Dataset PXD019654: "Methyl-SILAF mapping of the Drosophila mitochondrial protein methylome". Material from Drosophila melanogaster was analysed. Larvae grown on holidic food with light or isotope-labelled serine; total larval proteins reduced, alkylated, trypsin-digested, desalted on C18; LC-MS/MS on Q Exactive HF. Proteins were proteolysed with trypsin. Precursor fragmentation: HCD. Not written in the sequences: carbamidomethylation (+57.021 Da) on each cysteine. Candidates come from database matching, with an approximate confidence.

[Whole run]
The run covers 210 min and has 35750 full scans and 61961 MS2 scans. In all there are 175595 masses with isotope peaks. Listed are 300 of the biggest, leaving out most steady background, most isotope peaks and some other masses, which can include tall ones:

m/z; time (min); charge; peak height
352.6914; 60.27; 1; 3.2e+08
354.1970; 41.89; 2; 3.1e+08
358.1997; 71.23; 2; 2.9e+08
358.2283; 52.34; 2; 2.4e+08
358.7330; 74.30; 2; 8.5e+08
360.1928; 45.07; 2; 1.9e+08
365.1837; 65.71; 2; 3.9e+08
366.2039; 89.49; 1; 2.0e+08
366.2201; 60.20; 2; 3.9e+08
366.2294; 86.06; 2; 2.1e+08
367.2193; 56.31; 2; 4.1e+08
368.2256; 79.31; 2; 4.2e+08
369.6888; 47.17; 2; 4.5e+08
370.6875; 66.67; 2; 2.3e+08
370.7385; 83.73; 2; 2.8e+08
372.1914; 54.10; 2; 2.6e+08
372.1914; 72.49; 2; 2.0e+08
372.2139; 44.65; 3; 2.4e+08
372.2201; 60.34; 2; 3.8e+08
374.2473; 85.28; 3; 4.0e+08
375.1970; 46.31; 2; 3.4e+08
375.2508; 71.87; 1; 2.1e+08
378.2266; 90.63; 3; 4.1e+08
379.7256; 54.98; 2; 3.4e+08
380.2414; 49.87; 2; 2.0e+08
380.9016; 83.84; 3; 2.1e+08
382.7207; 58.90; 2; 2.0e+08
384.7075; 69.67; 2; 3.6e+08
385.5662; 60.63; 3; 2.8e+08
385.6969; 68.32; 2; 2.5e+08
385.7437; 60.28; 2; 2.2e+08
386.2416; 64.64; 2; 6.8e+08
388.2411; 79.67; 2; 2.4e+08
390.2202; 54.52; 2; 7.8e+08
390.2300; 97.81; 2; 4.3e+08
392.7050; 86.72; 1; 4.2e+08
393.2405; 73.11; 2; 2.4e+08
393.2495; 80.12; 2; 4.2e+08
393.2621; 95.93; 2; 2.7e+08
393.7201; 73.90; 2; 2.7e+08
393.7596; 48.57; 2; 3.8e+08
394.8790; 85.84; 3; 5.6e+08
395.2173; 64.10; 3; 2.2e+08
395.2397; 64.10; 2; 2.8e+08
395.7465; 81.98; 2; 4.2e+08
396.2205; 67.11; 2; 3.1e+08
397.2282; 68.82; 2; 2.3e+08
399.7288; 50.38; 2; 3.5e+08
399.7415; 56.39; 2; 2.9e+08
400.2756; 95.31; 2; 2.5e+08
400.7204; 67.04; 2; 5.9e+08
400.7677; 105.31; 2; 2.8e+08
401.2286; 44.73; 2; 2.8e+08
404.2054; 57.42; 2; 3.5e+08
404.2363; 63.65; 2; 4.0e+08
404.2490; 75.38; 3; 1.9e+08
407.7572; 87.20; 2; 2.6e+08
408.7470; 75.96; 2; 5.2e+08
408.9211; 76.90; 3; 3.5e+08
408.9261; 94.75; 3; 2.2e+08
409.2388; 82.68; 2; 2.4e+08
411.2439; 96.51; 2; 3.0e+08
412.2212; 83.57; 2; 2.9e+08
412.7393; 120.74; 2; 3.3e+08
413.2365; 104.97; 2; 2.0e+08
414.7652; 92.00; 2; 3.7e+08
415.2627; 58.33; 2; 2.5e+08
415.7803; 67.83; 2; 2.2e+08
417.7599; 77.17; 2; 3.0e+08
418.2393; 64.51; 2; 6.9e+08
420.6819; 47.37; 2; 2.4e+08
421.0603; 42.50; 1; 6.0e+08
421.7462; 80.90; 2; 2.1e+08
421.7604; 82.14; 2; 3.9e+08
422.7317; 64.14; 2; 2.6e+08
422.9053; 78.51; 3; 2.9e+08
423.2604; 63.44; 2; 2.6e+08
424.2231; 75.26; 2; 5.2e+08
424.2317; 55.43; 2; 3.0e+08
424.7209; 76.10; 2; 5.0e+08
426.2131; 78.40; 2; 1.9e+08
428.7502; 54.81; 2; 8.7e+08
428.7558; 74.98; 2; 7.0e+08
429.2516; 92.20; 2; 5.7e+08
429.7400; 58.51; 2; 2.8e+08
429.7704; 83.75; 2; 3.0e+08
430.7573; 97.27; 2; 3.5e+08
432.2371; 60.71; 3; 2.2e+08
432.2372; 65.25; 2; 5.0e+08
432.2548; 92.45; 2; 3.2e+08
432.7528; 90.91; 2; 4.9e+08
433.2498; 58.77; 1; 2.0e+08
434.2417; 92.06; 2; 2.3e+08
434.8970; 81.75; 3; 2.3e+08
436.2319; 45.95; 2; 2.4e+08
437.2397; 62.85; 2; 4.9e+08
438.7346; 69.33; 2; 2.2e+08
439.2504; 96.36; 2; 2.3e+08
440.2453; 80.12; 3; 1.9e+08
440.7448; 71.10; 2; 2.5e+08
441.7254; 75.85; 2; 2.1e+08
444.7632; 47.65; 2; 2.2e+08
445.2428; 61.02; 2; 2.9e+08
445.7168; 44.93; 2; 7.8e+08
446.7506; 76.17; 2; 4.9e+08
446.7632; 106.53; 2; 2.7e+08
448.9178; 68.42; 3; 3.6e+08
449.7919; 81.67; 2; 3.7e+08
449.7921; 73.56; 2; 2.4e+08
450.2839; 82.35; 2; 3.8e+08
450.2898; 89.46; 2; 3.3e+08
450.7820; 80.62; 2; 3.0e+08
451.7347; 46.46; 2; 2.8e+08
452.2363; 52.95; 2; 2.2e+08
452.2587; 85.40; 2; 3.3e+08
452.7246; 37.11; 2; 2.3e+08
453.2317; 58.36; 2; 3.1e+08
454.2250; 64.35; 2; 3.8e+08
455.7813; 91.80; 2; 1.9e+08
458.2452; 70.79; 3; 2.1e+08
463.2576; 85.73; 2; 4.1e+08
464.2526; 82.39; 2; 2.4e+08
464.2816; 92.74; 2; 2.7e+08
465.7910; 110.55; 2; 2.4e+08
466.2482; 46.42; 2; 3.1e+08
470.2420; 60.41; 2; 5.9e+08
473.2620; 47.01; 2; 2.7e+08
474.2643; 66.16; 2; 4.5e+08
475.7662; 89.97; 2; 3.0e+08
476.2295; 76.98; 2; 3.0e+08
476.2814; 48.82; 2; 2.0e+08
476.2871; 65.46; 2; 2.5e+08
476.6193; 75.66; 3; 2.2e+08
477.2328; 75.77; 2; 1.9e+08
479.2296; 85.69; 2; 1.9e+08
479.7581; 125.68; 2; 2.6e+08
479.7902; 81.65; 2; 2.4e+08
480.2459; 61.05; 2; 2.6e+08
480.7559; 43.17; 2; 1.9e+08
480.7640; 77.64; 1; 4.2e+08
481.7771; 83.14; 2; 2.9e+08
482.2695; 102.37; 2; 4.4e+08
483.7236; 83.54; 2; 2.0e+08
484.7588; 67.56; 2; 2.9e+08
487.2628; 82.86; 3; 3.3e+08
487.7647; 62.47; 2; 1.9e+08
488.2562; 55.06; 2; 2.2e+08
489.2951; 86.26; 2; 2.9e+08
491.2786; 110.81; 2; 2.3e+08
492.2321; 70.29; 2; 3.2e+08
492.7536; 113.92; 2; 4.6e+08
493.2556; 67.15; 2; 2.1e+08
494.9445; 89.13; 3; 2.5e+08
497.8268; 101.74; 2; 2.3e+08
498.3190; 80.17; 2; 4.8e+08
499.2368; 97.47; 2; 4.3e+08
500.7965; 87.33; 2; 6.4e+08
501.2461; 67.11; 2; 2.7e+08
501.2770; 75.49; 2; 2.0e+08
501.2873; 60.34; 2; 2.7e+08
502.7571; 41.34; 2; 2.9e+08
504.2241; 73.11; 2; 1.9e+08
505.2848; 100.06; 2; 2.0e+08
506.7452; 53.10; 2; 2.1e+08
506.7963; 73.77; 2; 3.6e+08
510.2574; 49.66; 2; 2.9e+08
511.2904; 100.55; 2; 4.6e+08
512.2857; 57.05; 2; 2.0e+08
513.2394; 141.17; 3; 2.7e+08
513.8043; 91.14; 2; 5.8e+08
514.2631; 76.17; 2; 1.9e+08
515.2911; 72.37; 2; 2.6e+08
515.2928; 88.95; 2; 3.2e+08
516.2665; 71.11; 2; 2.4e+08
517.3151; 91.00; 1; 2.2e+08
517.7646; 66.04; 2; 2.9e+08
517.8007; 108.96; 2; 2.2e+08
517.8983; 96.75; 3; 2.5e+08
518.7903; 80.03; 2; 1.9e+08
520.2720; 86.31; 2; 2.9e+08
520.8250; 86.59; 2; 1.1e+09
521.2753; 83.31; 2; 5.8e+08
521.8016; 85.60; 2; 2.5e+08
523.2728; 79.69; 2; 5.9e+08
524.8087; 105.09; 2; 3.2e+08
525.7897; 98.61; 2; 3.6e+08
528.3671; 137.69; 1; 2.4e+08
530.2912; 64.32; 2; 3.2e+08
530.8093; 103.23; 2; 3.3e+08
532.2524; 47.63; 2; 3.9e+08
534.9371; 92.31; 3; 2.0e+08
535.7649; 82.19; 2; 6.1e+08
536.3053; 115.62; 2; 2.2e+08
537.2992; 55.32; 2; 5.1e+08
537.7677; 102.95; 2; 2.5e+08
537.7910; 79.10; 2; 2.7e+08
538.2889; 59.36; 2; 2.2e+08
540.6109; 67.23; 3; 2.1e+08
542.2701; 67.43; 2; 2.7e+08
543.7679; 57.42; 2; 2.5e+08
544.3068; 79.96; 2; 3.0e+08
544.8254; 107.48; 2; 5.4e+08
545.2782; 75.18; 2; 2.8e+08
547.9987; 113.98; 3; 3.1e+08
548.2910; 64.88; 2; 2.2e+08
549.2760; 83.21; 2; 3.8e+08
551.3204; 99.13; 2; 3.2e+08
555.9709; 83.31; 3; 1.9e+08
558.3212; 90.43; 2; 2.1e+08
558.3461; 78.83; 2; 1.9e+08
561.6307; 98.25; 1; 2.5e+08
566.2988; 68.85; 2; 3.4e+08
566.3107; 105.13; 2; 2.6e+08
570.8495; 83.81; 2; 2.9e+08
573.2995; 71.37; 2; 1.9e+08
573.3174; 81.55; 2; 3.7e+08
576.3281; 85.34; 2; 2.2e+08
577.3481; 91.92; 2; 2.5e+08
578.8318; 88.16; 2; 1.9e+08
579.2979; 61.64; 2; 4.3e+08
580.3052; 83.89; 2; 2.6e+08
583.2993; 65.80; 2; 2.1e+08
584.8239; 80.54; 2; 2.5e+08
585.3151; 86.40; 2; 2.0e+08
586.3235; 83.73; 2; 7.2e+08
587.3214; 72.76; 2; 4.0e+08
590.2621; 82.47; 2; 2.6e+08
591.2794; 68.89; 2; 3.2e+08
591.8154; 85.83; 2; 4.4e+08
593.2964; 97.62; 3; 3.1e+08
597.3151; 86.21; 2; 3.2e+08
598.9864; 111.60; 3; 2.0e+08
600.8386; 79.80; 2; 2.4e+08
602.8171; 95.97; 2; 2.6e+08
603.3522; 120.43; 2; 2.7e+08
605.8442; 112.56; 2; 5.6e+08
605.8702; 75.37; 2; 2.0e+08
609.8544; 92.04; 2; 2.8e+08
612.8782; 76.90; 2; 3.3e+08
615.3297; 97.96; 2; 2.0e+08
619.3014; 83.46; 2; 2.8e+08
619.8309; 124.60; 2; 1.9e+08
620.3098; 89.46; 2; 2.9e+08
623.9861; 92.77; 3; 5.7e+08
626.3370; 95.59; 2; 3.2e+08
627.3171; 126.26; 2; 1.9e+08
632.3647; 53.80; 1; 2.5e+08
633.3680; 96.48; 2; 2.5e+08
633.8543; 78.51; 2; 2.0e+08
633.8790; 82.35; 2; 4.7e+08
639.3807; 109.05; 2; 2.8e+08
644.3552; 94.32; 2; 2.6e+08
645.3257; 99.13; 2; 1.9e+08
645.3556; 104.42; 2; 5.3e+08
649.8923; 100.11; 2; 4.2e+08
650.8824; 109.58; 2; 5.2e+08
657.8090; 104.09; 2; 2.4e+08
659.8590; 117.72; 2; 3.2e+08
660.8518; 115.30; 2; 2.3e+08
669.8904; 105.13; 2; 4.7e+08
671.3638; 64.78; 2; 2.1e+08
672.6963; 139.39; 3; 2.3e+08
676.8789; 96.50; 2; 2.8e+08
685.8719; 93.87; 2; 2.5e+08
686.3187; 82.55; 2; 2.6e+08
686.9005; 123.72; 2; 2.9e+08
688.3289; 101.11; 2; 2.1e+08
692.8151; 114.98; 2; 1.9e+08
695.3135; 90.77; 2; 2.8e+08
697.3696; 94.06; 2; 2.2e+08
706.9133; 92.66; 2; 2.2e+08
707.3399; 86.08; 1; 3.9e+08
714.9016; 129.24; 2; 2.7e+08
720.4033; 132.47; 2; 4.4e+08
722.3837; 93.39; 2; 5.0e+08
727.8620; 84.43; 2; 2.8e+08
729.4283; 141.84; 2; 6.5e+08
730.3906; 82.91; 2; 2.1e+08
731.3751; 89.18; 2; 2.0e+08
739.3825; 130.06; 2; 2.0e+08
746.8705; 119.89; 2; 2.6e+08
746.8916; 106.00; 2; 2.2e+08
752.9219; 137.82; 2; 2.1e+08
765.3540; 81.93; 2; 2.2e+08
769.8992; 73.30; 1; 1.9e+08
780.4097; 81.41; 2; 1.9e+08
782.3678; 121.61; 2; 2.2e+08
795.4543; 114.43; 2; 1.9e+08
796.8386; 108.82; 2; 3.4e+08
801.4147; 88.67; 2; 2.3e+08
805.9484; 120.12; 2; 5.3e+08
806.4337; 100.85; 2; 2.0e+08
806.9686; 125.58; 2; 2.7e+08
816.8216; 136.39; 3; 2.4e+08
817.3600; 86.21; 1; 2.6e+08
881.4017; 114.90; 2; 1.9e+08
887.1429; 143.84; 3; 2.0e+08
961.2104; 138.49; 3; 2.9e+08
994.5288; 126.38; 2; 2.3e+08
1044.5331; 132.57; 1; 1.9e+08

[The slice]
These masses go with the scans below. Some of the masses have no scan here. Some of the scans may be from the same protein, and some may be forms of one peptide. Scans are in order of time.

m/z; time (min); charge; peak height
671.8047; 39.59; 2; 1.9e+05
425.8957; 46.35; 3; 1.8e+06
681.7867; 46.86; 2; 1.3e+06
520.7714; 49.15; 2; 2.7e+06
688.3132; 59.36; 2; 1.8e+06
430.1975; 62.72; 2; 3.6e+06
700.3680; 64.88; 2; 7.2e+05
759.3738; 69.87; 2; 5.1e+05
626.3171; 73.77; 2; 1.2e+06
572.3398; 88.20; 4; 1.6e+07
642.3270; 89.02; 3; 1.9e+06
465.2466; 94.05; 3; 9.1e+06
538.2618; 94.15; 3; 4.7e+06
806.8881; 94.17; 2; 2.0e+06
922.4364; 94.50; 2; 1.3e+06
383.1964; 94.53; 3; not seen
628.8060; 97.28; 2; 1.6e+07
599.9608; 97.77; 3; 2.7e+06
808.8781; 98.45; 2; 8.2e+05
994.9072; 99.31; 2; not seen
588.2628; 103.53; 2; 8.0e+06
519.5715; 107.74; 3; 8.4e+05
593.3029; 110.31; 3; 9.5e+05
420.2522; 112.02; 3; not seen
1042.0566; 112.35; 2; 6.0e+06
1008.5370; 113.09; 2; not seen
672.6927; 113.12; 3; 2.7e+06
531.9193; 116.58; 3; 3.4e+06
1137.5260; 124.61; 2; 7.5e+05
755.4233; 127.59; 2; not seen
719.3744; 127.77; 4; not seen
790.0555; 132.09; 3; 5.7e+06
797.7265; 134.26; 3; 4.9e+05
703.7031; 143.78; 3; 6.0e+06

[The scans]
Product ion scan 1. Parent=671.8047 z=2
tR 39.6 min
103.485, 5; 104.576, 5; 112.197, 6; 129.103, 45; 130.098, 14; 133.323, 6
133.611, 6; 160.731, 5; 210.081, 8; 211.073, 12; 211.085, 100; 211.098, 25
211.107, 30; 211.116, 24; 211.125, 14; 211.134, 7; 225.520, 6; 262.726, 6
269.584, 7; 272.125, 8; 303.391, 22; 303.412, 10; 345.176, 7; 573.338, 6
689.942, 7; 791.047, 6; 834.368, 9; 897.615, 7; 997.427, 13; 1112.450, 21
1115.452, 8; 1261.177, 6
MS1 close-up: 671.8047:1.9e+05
Matched peaks: b3 = 345.176, y7 = 834.368, y8 = 997.427, y9 = 1112.450
ID: TKDYTAQDEDR with an M+1 precursor
Confidence: moderate

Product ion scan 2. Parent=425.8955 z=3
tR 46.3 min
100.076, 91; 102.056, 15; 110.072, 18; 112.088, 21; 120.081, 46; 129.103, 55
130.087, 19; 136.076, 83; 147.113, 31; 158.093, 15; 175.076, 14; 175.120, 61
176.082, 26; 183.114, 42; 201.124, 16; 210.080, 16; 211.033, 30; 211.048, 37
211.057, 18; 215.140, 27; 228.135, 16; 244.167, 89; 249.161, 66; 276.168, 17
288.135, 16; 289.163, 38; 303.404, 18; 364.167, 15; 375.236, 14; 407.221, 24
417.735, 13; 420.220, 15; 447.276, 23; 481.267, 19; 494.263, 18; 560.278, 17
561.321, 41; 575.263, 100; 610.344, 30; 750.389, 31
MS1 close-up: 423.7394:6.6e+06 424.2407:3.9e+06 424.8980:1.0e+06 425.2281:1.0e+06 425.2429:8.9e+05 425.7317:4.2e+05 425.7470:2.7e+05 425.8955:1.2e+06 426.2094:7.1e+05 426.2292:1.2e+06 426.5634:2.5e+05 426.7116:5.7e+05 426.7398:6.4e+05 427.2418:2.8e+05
Matched peaks: imm(E) = 102.056, imm(R-NH3) = 112.088, imm(F) = 120.081, y1-NH3 = 158.093, y1 = 175.120, y2 = 289.163, precursor-NH3³⁺ = 420.220, b4-NH3 = 481.267, b8²⁺ = 494.263, y9²⁺ = 560.278
ID: RANRFNVENR
Confidence: strong

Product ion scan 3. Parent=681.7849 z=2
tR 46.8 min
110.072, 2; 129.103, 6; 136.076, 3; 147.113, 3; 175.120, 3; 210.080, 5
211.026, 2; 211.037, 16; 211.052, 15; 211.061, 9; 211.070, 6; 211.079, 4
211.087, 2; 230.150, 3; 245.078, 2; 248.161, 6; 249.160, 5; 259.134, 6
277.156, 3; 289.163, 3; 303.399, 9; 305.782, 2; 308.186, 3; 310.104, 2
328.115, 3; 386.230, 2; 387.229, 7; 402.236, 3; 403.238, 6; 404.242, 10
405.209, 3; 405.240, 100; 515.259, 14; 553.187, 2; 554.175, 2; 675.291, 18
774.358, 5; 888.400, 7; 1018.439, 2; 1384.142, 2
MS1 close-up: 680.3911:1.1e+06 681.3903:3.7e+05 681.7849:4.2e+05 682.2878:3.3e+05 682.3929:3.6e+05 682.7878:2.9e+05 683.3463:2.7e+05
Matched peaks: y1 = 175.120, b2 = 245.078, y2 = 289.163, b3-H2O = 328.115, y4 = 515.259, y5 = 675.291, y6 = 774.358, y7 = 888.400
ID: EDTENVCPENR
Confidence: very strong

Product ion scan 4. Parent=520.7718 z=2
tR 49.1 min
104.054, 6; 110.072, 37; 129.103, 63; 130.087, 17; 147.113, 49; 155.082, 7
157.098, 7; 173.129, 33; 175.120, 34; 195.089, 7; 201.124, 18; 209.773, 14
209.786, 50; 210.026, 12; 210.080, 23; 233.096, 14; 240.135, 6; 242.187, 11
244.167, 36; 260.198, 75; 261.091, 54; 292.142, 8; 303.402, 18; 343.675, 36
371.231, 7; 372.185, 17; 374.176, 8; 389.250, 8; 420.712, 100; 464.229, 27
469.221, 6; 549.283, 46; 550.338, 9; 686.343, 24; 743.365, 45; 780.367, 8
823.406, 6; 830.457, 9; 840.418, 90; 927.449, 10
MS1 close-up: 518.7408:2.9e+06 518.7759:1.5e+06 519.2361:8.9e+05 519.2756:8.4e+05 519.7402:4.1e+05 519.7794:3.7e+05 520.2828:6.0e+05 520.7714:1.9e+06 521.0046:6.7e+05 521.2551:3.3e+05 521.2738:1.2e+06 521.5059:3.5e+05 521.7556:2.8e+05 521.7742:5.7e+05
Matched peaks: imm(H) = 110.072, int(PG) = 155.082, a2 = 173.129, y1 = 175.120, int(GH) = 195.089, b2 = 201.124, int(PGH) = 292.142, y5²⁺ = 343.675, y6²⁺ = 372.185, y3 = 389.250, y7²⁺ = 420.712, y8²⁺ = 464.229, y4 = 549.283, y5 = 686.343, y6 = 743.365, y7 = 840.418, y8 = 927.449
ID: ISPGHCTLR
Confidence: very strong

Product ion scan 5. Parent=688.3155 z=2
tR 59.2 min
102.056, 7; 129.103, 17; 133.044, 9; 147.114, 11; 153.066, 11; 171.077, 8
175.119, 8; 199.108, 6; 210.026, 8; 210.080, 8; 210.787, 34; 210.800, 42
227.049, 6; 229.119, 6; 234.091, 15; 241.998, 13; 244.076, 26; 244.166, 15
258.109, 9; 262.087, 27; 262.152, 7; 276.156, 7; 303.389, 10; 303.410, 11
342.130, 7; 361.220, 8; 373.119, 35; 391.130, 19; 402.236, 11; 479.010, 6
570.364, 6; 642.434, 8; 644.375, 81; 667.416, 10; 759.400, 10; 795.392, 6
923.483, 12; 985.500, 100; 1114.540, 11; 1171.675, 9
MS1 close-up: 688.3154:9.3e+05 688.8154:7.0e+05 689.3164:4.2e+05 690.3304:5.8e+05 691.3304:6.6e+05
Matched peaks: imm(E) = 102.056, a1 = 133.044, y1 = 175.119, a2 = 234.091, b2-H2O = 244.076, b2 = 262.087, y2 = 262.152, int(PED) = 342.130, y3 = 361.220, b3-H2O = 373.119, b3 = 391.130, y6 = 644.375, y7 = 759.400, y9 = 985.500, y10 = 1114.540
ID: CTEPEDPSVVSR
Confidence: very strong

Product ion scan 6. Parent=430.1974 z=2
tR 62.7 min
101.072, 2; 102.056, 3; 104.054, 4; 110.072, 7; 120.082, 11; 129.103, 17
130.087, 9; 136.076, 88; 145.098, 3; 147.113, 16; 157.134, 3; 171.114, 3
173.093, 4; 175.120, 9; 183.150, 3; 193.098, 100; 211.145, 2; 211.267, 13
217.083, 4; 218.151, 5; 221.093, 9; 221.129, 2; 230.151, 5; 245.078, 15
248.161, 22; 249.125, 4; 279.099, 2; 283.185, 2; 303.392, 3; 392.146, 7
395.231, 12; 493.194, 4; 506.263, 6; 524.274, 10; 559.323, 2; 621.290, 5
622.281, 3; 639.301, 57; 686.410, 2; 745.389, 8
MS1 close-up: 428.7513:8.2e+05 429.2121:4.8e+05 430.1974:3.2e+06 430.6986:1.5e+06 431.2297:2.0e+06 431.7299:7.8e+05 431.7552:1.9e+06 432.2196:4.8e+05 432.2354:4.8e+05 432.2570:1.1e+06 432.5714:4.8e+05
Matched peaks: imm(E) = 102.056, imm(F) = 120.082, y1-H2O = 129.103, y1-NH3 = 130.087, imm(Y) = 136.076, y1 = 147.113, a2 = 193.098, int(DE-CO) = 217.083, b2 = 221.093, int(FT-CO) = 221.129, y2-H2O = 230.151, int(DE) = 245.078, y2 = 248.161, int(FT) = 249.125, int(YD) = 279.099, int(DEF) = 392.146, y3 = 395.231, int(DEFT) = 493.194, y4-H2O = 506.263, y4 = 524.274, y5-H2O = 621.290, y5-NH3 = 622.281, y5 = 639.301
ID: GYDEFTK
Confidence: very strong

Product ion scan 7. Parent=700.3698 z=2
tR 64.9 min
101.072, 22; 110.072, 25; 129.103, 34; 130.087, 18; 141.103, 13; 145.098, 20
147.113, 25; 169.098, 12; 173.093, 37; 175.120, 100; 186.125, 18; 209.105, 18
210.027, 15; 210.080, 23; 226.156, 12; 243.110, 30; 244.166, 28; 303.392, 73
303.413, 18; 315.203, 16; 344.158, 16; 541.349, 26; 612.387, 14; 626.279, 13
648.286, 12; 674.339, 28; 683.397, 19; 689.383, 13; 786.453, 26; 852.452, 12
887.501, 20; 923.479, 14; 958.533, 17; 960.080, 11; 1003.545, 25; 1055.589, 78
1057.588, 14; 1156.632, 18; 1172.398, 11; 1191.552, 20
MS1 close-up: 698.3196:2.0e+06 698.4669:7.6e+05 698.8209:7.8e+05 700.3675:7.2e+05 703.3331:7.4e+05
Matched peaks: none made
ID: no confident match

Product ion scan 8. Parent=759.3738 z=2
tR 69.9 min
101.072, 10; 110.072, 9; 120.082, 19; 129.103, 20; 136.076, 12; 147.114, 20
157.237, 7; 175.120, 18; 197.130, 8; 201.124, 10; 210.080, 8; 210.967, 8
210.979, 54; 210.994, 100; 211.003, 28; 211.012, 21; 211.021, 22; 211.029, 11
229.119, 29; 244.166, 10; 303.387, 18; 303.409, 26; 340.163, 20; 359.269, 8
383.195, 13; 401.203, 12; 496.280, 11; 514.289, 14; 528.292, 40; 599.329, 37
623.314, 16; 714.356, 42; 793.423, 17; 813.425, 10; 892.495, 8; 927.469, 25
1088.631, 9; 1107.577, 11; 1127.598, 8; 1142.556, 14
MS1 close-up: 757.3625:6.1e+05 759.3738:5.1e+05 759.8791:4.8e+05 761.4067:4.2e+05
Matched peaks: imm(Q) = 101.072, imm(F) = 120.082, y1 = 175.120, a2 = 201.124, b2 = 229.119, int(VDAP) = 383.195, y4 = 528.292, y5 = 599.329, y6 = 714.356, y7 = 813.425, y8 = 927.469, y10 = 1142.556
ID: VEFSQNVDAPQQR
Confidence: very strong

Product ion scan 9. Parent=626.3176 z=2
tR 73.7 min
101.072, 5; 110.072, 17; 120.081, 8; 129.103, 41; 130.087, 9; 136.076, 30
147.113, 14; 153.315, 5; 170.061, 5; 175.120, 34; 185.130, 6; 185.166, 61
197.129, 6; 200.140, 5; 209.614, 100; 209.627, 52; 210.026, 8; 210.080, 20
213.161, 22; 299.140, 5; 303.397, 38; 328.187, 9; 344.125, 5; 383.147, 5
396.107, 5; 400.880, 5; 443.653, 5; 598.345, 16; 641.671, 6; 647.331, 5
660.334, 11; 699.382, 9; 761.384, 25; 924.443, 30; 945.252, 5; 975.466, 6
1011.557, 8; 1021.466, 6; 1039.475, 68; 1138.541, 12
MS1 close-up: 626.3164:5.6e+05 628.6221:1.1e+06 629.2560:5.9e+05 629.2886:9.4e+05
Matched peaks: imm(Y) = 136.076, y1 = 175.120, a2 = 185.166, b2 = 213.161, b3 = 328.187, y5 = 660.334, y6 = 761.384, y7 = 924.443, y8-H2O = 1021.466, y8 = 1039.475, y9 = 1138.541
ID: IVDYTEENIR
Confidence: very strong

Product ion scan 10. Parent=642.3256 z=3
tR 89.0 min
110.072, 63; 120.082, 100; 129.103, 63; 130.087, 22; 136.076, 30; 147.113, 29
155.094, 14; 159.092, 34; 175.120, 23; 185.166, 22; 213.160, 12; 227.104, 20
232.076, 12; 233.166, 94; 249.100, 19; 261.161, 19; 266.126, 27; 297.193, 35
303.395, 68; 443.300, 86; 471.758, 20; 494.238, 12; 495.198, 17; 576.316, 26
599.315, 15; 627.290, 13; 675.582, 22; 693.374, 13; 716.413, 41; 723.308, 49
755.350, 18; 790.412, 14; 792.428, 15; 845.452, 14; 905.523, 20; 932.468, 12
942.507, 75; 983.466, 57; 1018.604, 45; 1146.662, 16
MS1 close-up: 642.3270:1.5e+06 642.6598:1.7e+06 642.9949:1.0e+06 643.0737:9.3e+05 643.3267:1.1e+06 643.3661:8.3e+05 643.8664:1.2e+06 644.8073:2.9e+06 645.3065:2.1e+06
Matched peaks: imm(H) = 110.072, imm(F) = 120.082, y1-H2O = 129.103, y1-NH3 = 130.087, y1 = 147.113, imm(W) = 159.092, int(PE) = 227.104, a2 = 233.166, b2 = 261.161, int(HQ) = 266.126, int(PAK) = 297.193, y4 = 443.300, y8²⁺ = 471.758, int(DHQL) = 494.238, int(NDHQ) = 495.198, b5 = 627.290, y6 = 716.413, b6 = 755.350, y7 = 845.452, y8 = 942.507, b8 = 983.466
ID: FINDHQLDPESWPAKK
Confidence: very strong

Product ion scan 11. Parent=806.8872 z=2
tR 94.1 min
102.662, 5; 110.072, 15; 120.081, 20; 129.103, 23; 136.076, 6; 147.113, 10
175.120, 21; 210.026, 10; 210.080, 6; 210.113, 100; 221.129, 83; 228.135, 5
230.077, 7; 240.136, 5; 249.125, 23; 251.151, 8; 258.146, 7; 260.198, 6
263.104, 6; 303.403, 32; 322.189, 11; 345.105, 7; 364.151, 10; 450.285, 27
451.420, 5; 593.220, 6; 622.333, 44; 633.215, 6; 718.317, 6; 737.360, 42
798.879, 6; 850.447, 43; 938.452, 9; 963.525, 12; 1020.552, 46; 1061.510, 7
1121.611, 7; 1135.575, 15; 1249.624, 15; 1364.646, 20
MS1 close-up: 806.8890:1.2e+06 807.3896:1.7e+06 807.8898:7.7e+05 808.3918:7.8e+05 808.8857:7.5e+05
Matched peaks: imm(F) = 120.081, y1 = 175.120, a2 = 221.129, int(DN) = 230.077, b2 = 249.125, int(FD) = 263.104, y2 = 322.189, int(DND) = 345.105, b3 = 364.151, y3 = 450.285, b5 = 593.220, y5 = 622.333, b6-NH3 = 633.215, y6 = 737.360, y7 = 850.447, y8 = 963.525, y9 = 1020.552, y10 = 1135.575, y11 = 1249.624, y12 = 1364.646
ID: TFDNDGLIDGDKFR
Confidence: very strong

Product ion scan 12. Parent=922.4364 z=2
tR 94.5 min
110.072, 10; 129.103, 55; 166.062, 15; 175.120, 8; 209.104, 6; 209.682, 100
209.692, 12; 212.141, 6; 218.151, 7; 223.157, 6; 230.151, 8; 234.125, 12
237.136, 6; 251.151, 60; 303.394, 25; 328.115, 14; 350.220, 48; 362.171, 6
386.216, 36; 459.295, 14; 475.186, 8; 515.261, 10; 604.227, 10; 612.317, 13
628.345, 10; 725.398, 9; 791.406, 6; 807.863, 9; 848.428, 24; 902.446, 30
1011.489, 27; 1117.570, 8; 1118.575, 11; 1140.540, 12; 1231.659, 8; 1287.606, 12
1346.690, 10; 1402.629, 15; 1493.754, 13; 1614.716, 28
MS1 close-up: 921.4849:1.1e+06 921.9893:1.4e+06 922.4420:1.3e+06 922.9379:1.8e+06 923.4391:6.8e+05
Matched peaks: y1 = 175.120, b2-H2O = 212.141, b2 = 230.151, int(PDD) = 328.115, y3 = 386.216, int(PDDF) = 475.186, y4 = 515.261, int(PDDFE) = 604.227, y5 = 628.345, y6 = 791.406, y13²⁺ = 807.863, y7 = 848.428, y8 = 1011.489, y9 = 1140.540, y10 = 1287.606, y11 = 1402.629, y13 = 1614.716
ID: KTPDDFEYGYLEPNR
Confidence: very strong
Probably co-isolated: LHVFDISKPACDGLAAK [z=2] - y2 = 218.151, b2 = 251.151, b3 = 350.220, y5 = 459.295, b5 = 612.317, b6 = 725.398, y9 = 902.446, y11 = 1117.570

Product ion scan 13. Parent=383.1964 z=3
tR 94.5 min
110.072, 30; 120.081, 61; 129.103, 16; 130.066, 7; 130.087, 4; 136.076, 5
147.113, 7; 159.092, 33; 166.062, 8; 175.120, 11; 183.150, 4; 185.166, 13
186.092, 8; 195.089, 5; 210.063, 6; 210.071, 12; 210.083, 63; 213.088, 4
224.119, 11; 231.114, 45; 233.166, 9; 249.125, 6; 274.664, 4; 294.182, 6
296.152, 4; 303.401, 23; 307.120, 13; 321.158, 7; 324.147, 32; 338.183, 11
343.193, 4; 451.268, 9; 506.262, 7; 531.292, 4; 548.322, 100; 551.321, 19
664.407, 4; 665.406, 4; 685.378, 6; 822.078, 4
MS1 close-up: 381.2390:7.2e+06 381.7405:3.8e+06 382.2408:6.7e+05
Matched peaks: imm(H) = 110.072, imm(F) = 120.081, imm(Y) = 136.076, imm(W) = 159.092, y1 = 175.120, a2 = 249.125, y4²⁺ = 274.664, int(WH-CO) = 296.152, y2-NH3 = 321.158, int(WH) = 324.147, y2 = 338.183, y5²⁺ = 343.193, y3 = 451.268, y4-NH3 = 531.292, y4 = 548.322, y5 = 685.378
ID: EFWHPIYR
Confidence: very strong

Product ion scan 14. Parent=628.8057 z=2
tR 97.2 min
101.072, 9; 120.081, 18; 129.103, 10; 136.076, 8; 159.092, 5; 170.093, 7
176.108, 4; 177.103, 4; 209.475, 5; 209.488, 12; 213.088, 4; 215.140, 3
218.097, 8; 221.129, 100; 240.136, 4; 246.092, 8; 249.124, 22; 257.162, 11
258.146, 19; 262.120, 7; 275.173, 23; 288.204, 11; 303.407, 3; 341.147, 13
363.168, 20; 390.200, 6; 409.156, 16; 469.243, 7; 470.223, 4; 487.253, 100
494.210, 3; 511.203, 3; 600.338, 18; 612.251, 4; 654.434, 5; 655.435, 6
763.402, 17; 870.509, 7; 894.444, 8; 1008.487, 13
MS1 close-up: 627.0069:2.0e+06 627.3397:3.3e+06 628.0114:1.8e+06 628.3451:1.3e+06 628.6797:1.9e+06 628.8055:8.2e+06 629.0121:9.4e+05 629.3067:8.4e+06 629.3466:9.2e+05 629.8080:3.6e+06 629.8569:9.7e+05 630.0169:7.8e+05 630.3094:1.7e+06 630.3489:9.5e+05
Matched peaks: imm(Q) = 101.072, imm(F) = 120.081, y1-H2O = 129.103, imm(Y) = 136.076, int(PD) = 213.088, int(NM-CO) = 218.097, a2 = 221.129, int(NM) = 246.092, b2 = 249.124, y2-H2O = 257.162, y2-NH3 = 258.146, int(FN) = 262.120, y2 = 275.173, int(PDQ) = 341.147, b3 = 363.168, y3 = 390.200, int(NMY) = 409.156, y4-H2O = 469.243, y4-NH3 = 470.223, y4 = 487.253, b4 = 494.210, y5 = 600.338, y6 = 763.402, y7 = 894.444, y8 = 1008.487
ID: TFNMYIPDQK
Confidence: very strong

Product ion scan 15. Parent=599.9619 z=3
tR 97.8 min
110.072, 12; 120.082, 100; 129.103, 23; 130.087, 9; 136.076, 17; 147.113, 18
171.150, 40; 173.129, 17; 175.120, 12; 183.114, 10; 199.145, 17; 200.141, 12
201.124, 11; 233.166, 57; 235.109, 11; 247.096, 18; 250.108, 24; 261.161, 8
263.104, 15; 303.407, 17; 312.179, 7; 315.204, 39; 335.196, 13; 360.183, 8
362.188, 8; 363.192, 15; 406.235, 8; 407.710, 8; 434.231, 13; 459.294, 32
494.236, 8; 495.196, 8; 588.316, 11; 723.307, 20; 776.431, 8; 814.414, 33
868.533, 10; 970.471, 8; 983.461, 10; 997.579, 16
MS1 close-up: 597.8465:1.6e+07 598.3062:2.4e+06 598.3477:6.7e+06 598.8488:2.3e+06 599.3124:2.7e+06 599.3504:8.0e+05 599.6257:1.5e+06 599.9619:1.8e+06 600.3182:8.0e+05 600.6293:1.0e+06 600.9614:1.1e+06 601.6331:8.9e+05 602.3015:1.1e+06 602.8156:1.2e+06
Matched peaks: imm(H) = 110.072, imm(F) = 120.082, y1-H2O = 129.103, y1-NH3 = 130.087, y1 = 147.113, y2-H2O = 200.141, y2-NH3 = 201.124, a2 = 233.166, b2 = 261.161, y3 = 315.204, y7²⁺ = 407.710, int(DHQL) = 494.236, int(NDHQ) = 495.196, y5 = 588.316, y7 = 814.414, b8 = 983.461
ID: FINDHQLDPESWPAK with an M+1 precursor
Confidence: strong

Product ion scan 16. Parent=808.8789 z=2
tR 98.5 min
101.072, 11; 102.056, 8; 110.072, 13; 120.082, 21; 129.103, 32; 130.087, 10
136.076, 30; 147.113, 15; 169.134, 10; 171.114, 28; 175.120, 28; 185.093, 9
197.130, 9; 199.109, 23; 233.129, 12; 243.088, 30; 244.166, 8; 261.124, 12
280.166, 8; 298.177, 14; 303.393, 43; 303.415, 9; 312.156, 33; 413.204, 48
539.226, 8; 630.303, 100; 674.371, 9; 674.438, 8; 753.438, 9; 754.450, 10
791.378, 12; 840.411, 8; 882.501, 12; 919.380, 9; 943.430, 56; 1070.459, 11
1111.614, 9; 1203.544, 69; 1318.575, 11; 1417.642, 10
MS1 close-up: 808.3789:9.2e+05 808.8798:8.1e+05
Matched peaks: imm(Y) = 136.076, int(PV-CO) = 169.134, a2 = 171.114, y1 = 175.120, int(PV) = 197.130, b2 = 199.109, int(PY-CO) = 233.129, int(PY) = 261.124, b3-H2O = 280.166, b3 = 298.177, int(PVD) = 312.156, b4 = 413.204, y5 = 630.303, y8 = 943.430, y10 = 1203.544, y11 = 1318.575, y12 = 1417.642
ID: TPVDPYPTDPWGDR with an M+1 precursor
Confidence: strong

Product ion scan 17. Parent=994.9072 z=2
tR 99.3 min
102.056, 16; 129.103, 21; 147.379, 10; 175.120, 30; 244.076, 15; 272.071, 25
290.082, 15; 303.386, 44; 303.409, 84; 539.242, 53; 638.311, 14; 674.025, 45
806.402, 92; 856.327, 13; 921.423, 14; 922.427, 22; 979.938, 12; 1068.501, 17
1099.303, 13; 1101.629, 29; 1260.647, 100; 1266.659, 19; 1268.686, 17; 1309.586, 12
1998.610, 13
Matched peaks: a1 = 102.056, y1 = 175.120, b2-H2O = 272.071, b2 = 290.082, y4 = 539.242, y5 = 638.311, y7 = 806.402, y8 = 921.423, y8 isotope = 922.427, y9 = 1068.501
ID: ECEENQEFDPAVGFCR with an M+2 precursor
Confidence: strong
Close rivals: ECEEN(+0.98)QEFDPAVGFCR with an M+1 precursor - very weak

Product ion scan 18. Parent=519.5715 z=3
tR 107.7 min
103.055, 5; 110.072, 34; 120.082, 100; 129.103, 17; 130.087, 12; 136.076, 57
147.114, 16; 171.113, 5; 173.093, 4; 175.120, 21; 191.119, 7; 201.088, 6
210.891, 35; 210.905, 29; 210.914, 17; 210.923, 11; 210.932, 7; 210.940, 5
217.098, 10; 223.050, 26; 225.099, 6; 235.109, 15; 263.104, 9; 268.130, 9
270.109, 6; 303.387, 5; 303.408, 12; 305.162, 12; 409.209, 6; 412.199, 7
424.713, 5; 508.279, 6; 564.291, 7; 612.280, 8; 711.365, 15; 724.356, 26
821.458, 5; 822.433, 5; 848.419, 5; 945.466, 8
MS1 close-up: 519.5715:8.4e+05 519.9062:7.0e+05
Matched peaks: imm(H) = 110.072, imm(F) = 120.082, y1 = 175.120, a2 = 235.109, b2 = 263.104, y2-NH3 = 305.162, y6²⁺ = 424.713, y4 = 564.291, y5 = 711.365, y6 = 848.419, y7 = 945.466
ID: FDFDSPHFNQFR
Confidence: very strong

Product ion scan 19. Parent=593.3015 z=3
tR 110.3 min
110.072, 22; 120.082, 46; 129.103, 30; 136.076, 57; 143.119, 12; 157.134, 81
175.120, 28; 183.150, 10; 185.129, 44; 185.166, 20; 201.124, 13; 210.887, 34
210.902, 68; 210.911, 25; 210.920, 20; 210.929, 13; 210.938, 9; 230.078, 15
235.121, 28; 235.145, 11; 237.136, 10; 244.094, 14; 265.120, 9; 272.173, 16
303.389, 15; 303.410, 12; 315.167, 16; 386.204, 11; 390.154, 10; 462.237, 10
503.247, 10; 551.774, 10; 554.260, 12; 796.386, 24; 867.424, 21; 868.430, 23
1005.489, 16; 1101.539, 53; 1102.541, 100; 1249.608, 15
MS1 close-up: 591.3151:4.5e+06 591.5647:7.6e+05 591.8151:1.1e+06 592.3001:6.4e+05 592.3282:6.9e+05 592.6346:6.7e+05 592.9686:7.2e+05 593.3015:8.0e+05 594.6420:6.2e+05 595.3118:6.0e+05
Matched peaks: imm(H) = 110.072, imm(F) = 120.082, imm(Y) = 136.076, a2 = 157.134, y1 = 175.120, b2 = 185.129, int(GDG) = 230.078, int(AGD) = 244.094, y4 = 554.260, y6 = 796.386, y7 = 867.424, y7 isotope = 868.430, y9 = 1101.539, y9 isotope = 1102.541
ID: LAGDGLFPHALEYSER with an M+3 precursor
Confidence: strong

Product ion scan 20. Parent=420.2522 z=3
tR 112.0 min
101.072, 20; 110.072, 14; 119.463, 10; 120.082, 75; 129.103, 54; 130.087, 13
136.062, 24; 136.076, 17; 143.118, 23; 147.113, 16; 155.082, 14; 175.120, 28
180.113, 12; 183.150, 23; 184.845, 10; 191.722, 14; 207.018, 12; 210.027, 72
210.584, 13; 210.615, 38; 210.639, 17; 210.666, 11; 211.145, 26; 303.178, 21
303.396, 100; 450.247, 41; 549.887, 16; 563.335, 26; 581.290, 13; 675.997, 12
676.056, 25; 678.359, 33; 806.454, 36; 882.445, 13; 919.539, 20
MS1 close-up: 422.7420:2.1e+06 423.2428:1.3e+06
Matched peaks: a2 = 101.072, imm(F) = 120.082, y1 = 175.120, y2 = 303.178, y3 = 450.247, y4 = 563.335, y5 = 678.359, y6 = 806.454, y7 = 919.539
ID: AGPLLKDIFQR with an M+1 precursor
Confidence: very strong

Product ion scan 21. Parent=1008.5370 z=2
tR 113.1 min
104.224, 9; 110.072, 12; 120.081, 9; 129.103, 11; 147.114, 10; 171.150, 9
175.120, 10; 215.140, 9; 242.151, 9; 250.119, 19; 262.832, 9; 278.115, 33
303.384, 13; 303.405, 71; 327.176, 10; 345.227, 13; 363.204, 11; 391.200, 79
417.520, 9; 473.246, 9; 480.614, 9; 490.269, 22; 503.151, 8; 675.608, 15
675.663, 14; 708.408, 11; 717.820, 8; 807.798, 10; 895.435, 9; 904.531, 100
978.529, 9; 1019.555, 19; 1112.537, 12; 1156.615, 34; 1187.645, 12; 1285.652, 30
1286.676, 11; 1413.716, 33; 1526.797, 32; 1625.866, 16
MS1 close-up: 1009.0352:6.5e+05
Matched peaks: imm(H) = 110.072, y1 = 175.120, int(LQ) = 242.151, a2 = 250.119, b2 = 278.115, y3 = 345.227, a3 = 363.204, b3 = 391.200, b4-NH3 = 473.246, b4 = 490.269, y6 = 708.408, y8 = 904.531, y9 = 1019.555, b9 = 1112.537, y10 = 1156.615, y11 = 1285.652, y12 = 1413.716, y13 = 1526.797, y14 = 1625.866
ID: NYLVLQEHDPVYTVGLR
Confidence: very strong

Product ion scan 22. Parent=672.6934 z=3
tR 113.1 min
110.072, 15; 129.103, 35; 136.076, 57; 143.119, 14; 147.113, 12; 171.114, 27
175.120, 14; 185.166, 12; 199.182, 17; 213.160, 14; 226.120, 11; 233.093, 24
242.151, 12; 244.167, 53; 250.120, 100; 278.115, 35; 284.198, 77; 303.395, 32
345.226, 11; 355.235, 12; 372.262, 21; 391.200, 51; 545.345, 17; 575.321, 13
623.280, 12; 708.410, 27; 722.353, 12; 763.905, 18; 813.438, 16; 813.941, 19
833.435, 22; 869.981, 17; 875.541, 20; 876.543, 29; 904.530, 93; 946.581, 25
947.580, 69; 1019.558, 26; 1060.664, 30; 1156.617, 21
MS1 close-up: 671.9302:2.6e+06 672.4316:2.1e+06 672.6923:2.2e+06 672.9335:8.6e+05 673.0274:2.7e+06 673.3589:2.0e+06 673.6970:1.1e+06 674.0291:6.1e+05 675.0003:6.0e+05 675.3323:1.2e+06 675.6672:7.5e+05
The same neutral mass as scan 21, at another charge and at about the same time. Recurring here: scan 21's b2, b3, y1, y3, y6, y8, y9 and y10.
Matched peaks: imm(H) = 110.072, imm(Y) = 136.076, int(GL-CO) = 143.119, int(GL) = 171.114, y1 = 175.120, int(LV-CO) = 185.166, int(LV) = 213.160, int(LQ) = 242.151, a2 = 250.120, b2 = 278.115, y3 = 345.226, b3 = 391.200, y5 = 545.345, y6 = 708.410, y13²⁺ = 763.905, y14²⁺ = 813.438, y14²⁺ isotope = 813.941, y15²⁺ = 869.981, y8 = 904.530, y9 = 1019.558, y10 = 1156.617
ID: NYLVLQEHDPVYTVGLR
Confidence: very strong

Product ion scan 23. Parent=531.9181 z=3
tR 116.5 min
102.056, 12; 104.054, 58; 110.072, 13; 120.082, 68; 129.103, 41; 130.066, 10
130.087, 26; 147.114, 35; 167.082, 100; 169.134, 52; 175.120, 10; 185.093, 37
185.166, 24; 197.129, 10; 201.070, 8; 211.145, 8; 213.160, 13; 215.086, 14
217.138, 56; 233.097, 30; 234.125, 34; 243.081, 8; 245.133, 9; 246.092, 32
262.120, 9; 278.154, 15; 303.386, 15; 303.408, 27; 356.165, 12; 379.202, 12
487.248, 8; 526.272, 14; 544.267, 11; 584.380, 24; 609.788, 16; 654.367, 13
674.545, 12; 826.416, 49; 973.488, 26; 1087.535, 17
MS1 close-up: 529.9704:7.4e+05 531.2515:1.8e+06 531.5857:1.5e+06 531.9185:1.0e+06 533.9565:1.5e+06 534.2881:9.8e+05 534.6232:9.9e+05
Matched peaks: a1 = 102.056, imm(M) = 104.054, imm(F) = 120.082, y1-H2O = 129.103, y1-NH3 = 130.087, y1 = 147.114, int(ML-CO) = 217.138, a2 = 233.097, int(NF-CO) = 234.125, b2-H2O = 243.081, int(ML) = 245.133, int(MN) = 246.092, int(NF) = 262.120, y2 = 278.154, b3-H2O = 356.165, y3 = 379.202, y8²⁺ = 487.248, y4 = 526.272, y9²⁺ = 544.267, y10²⁺ = 609.788, y5 = 654.367, y7 = 826.416, y8 = 973.488, y9 = 1087.535
ID: EMLMNFGDKFTMK with an M+2 precursor
Confidence: very strong

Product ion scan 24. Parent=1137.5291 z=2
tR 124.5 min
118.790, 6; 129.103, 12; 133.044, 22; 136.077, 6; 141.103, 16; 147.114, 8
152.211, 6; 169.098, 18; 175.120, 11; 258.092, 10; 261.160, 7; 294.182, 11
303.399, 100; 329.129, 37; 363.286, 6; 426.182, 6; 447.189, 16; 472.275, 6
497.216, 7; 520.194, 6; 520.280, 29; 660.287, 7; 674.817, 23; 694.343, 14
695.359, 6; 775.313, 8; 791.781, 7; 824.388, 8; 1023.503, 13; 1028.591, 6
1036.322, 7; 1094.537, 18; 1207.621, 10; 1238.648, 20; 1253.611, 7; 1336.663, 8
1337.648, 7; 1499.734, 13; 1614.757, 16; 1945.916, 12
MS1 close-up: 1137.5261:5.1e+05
Matched peaks: y1-H2O = 129.103, imm(C(cam)) = 133.044, imm(Y) = 136.077, a2 = 141.103, y1 = 147.114, b2 = 169.098, int(PC) = 258.092, y2 = 294.182, b3 = 329.129, b4 = 426.182, int(PAYD) = 447.189, b5 = 497.216, y4 = 520.280, b6 = 660.287, y6 = 694.343, b7 = 775.313, y9 = 1023.503, y10 = 1094.537, y11 = 1207.621, y12 = 1336.663, y13 = 1499.734, y14 = 1614.757, y17 = 1945.916
ID: APCPAYDYELASLESSPEFK
Confidence: strong

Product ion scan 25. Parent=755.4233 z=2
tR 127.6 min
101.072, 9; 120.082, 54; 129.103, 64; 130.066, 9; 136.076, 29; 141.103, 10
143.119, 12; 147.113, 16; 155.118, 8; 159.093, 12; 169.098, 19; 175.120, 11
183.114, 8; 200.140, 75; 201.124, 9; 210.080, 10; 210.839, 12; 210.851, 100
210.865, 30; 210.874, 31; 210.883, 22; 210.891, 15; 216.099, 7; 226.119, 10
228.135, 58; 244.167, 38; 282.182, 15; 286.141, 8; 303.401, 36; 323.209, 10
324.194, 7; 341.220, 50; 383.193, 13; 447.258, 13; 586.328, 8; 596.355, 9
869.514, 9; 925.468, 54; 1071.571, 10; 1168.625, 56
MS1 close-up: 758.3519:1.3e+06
Matched peaks: y1-H2O = 129.103, y1 = 147.113, a2 = 200.140, b2 = 228.135, y2 = 244.167, int(DLG) = 286.141, b3-H2O = 323.209, b3-NH3 = 324.194, b3 = 341.220, y5 = 586.328, y8 = 869.514, y10 = 1071.571, y11 = 1168.625
ID: NLLPSDLGLNLDPK with an M+1 precursor
Confidence: very strong

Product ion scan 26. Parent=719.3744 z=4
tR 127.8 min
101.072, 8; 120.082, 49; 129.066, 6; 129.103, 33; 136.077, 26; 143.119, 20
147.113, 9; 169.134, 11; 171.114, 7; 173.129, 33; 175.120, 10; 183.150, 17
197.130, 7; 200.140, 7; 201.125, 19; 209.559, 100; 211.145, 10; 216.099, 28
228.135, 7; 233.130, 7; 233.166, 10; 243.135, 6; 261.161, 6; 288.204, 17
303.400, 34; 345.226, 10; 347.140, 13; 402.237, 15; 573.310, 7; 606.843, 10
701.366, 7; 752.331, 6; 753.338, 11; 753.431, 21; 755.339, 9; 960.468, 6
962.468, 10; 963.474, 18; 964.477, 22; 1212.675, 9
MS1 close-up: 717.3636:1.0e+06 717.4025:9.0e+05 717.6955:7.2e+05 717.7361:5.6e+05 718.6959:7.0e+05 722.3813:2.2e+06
Matched peaks: imm(F) = 120.082, imm(Y) = 136.077, a2 = 173.129, y1 = 175.120, b2 = 201.125, y2 = 288.204, y11²⁺ = 606.843, y7 = 753.431, int(PYFAFE) = 755.339, y11 = 1212.675
ID: TVYDKEPYFAFEGIPYAKPPVGDLR with an M+2 precursor
Confidence: weak

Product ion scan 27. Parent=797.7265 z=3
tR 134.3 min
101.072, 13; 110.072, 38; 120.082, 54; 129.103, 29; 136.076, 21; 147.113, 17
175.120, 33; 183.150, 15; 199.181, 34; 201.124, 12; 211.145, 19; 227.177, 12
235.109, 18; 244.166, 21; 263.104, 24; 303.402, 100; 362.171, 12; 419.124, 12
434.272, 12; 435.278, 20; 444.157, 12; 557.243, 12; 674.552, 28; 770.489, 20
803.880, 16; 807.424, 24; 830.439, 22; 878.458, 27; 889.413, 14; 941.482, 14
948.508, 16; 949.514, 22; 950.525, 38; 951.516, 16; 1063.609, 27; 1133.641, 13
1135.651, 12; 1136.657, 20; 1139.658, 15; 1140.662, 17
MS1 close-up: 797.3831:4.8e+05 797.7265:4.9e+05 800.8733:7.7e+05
Matched peaks: imm(H) = 110.072, imm(F) = 120.082, y1 = 175.120, a2 = 199.181, b2 = 227.177, int(PGCE) = 444.157, int(PGCEI) = 557.243, y15²⁺ = 803.880, y7 = 807.424, y8 = 878.458
ID: LLPGCEIFSDAGNHASMIMGIR with an M+2 precursor
Confidence: weak

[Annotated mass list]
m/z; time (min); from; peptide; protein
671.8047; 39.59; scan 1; TKDYTAQDEDR with an M+1 precursor (uncertain); Lipt2, if the peptide is right
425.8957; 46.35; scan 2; RANRFNVENR; NdufAF4
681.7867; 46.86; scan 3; EDTENVCPENR; Uncharacterized protein, isoform C (M9PF73)
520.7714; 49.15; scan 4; ISPGHCTLR; NdufAF4
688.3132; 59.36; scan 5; CTEPEDPSVVSR; Uncharacterized protein, isoform C (M9PF73)
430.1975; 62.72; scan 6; GYDEFTK; Thioredoxin domain-containing protein 17 (Q9VMQ9)
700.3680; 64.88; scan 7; unlabelled; -
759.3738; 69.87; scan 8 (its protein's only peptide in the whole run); VEFSQNVDAPQQR; dind (rests on one peptide)
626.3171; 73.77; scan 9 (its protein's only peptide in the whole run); IVDYTEENIR; March5 (rests on one peptide)
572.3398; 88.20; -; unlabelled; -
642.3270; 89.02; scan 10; FINDHQLDPESWPAKK; NdufAF4
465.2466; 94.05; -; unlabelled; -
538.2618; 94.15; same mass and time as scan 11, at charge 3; TFDNDGLIDGDKFR; Mlc2
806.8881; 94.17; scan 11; TFDNDGLIDGDKFR; Mlc2
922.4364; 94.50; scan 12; KTPDDFEYGYLEPNR; NdufAF4
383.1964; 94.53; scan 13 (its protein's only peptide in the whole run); EFWHPIYR; alpha-Est10 (rests on one peptide)
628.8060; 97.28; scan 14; TFNMYIPDQK; NdufAF4
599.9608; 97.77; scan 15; FINDHQLDPESWPAK with an M+1 precursor; NdufAF4
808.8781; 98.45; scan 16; TPVDPYPTDPWGDR with an M+1 precursor; Acph-1
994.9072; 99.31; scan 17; ECEENQEFDPAVGFCR with an M+2 precursor; Uncharacterized protein, isoform C (M9PF73)
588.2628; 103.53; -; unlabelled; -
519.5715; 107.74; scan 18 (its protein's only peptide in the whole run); FDFDSPHFNQFR; alpha-Est2 (rests on one peptide)
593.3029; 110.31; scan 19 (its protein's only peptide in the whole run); LAGDGLFPHALEYSER with an M+3 precursor; Alas (rests on one peptide)
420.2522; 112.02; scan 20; AGPLLKDIFQR with an M+1 precursor; Acph-1
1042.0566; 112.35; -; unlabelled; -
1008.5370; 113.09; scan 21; NYLVLQEHDPVYTVGLR; Lipt2
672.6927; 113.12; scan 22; NYLVLQEHDPVYTVGLR; Lipt2
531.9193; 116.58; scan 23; EMLMNFGDKFTMK with an M+2 precursor; Mlc2
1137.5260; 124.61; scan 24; APCPAYDYELASLESSPEFK; Acph-1
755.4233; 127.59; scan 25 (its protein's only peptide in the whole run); NLLPSDLGLNLDPK with an M+1 precursor; alpha-Est10 (rests on one peptide)
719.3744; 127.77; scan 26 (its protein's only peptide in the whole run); TVYDKEPYFAFEGIPYAKPPVGDLR with an M+2 precursor (uncertain); alpha-Est2, if the peptide is right (rests on one peptide)
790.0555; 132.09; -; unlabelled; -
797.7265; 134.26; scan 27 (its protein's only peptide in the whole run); LLPGCEIFSDAGNHASMIMGIR with an M+2 precursor (uncertain); Alas, if the peptide is right (rests on one peptide)
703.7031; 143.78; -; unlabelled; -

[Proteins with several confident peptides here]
- Scans 2, 4, 10, 12, 14 and 15: 6 peptides of NADH dehydrogenase [ubiquinone] 1 alpha subcomplex assembly factor 4 (NdufAF4, Q9VH39). These scans cover residues 11-20, 106-129, 134-149 and 170-179 of its 203 residues.
- Scans 3, 5 and 17: 3 peptides of Uncharacterized protein, isoform C (CG6947, M9PF73). These scans cover residues 463-473, 930-941 and 977-992 of its 2113 residues.
- Scans 11 and 23: 2 peptides of Myosin regulatory light chain 2 (Mlc2, P18432). These scans cover residues 158-184 of its 222 residues.
- Scans 13 and 25: 2 peptides of Carboxylic ester hydrolase (alpha-Est10, A0A0B4K6L1). These scans cover residues 390-403 and 438-445 of its 581 residues.
- Scans 16, 20 and 24: 3 peptides of acid phosphatase (Acph-1, Q8I0P9). These scans cover residues 78-91, 189-208 and 287-297 of its 455 residues.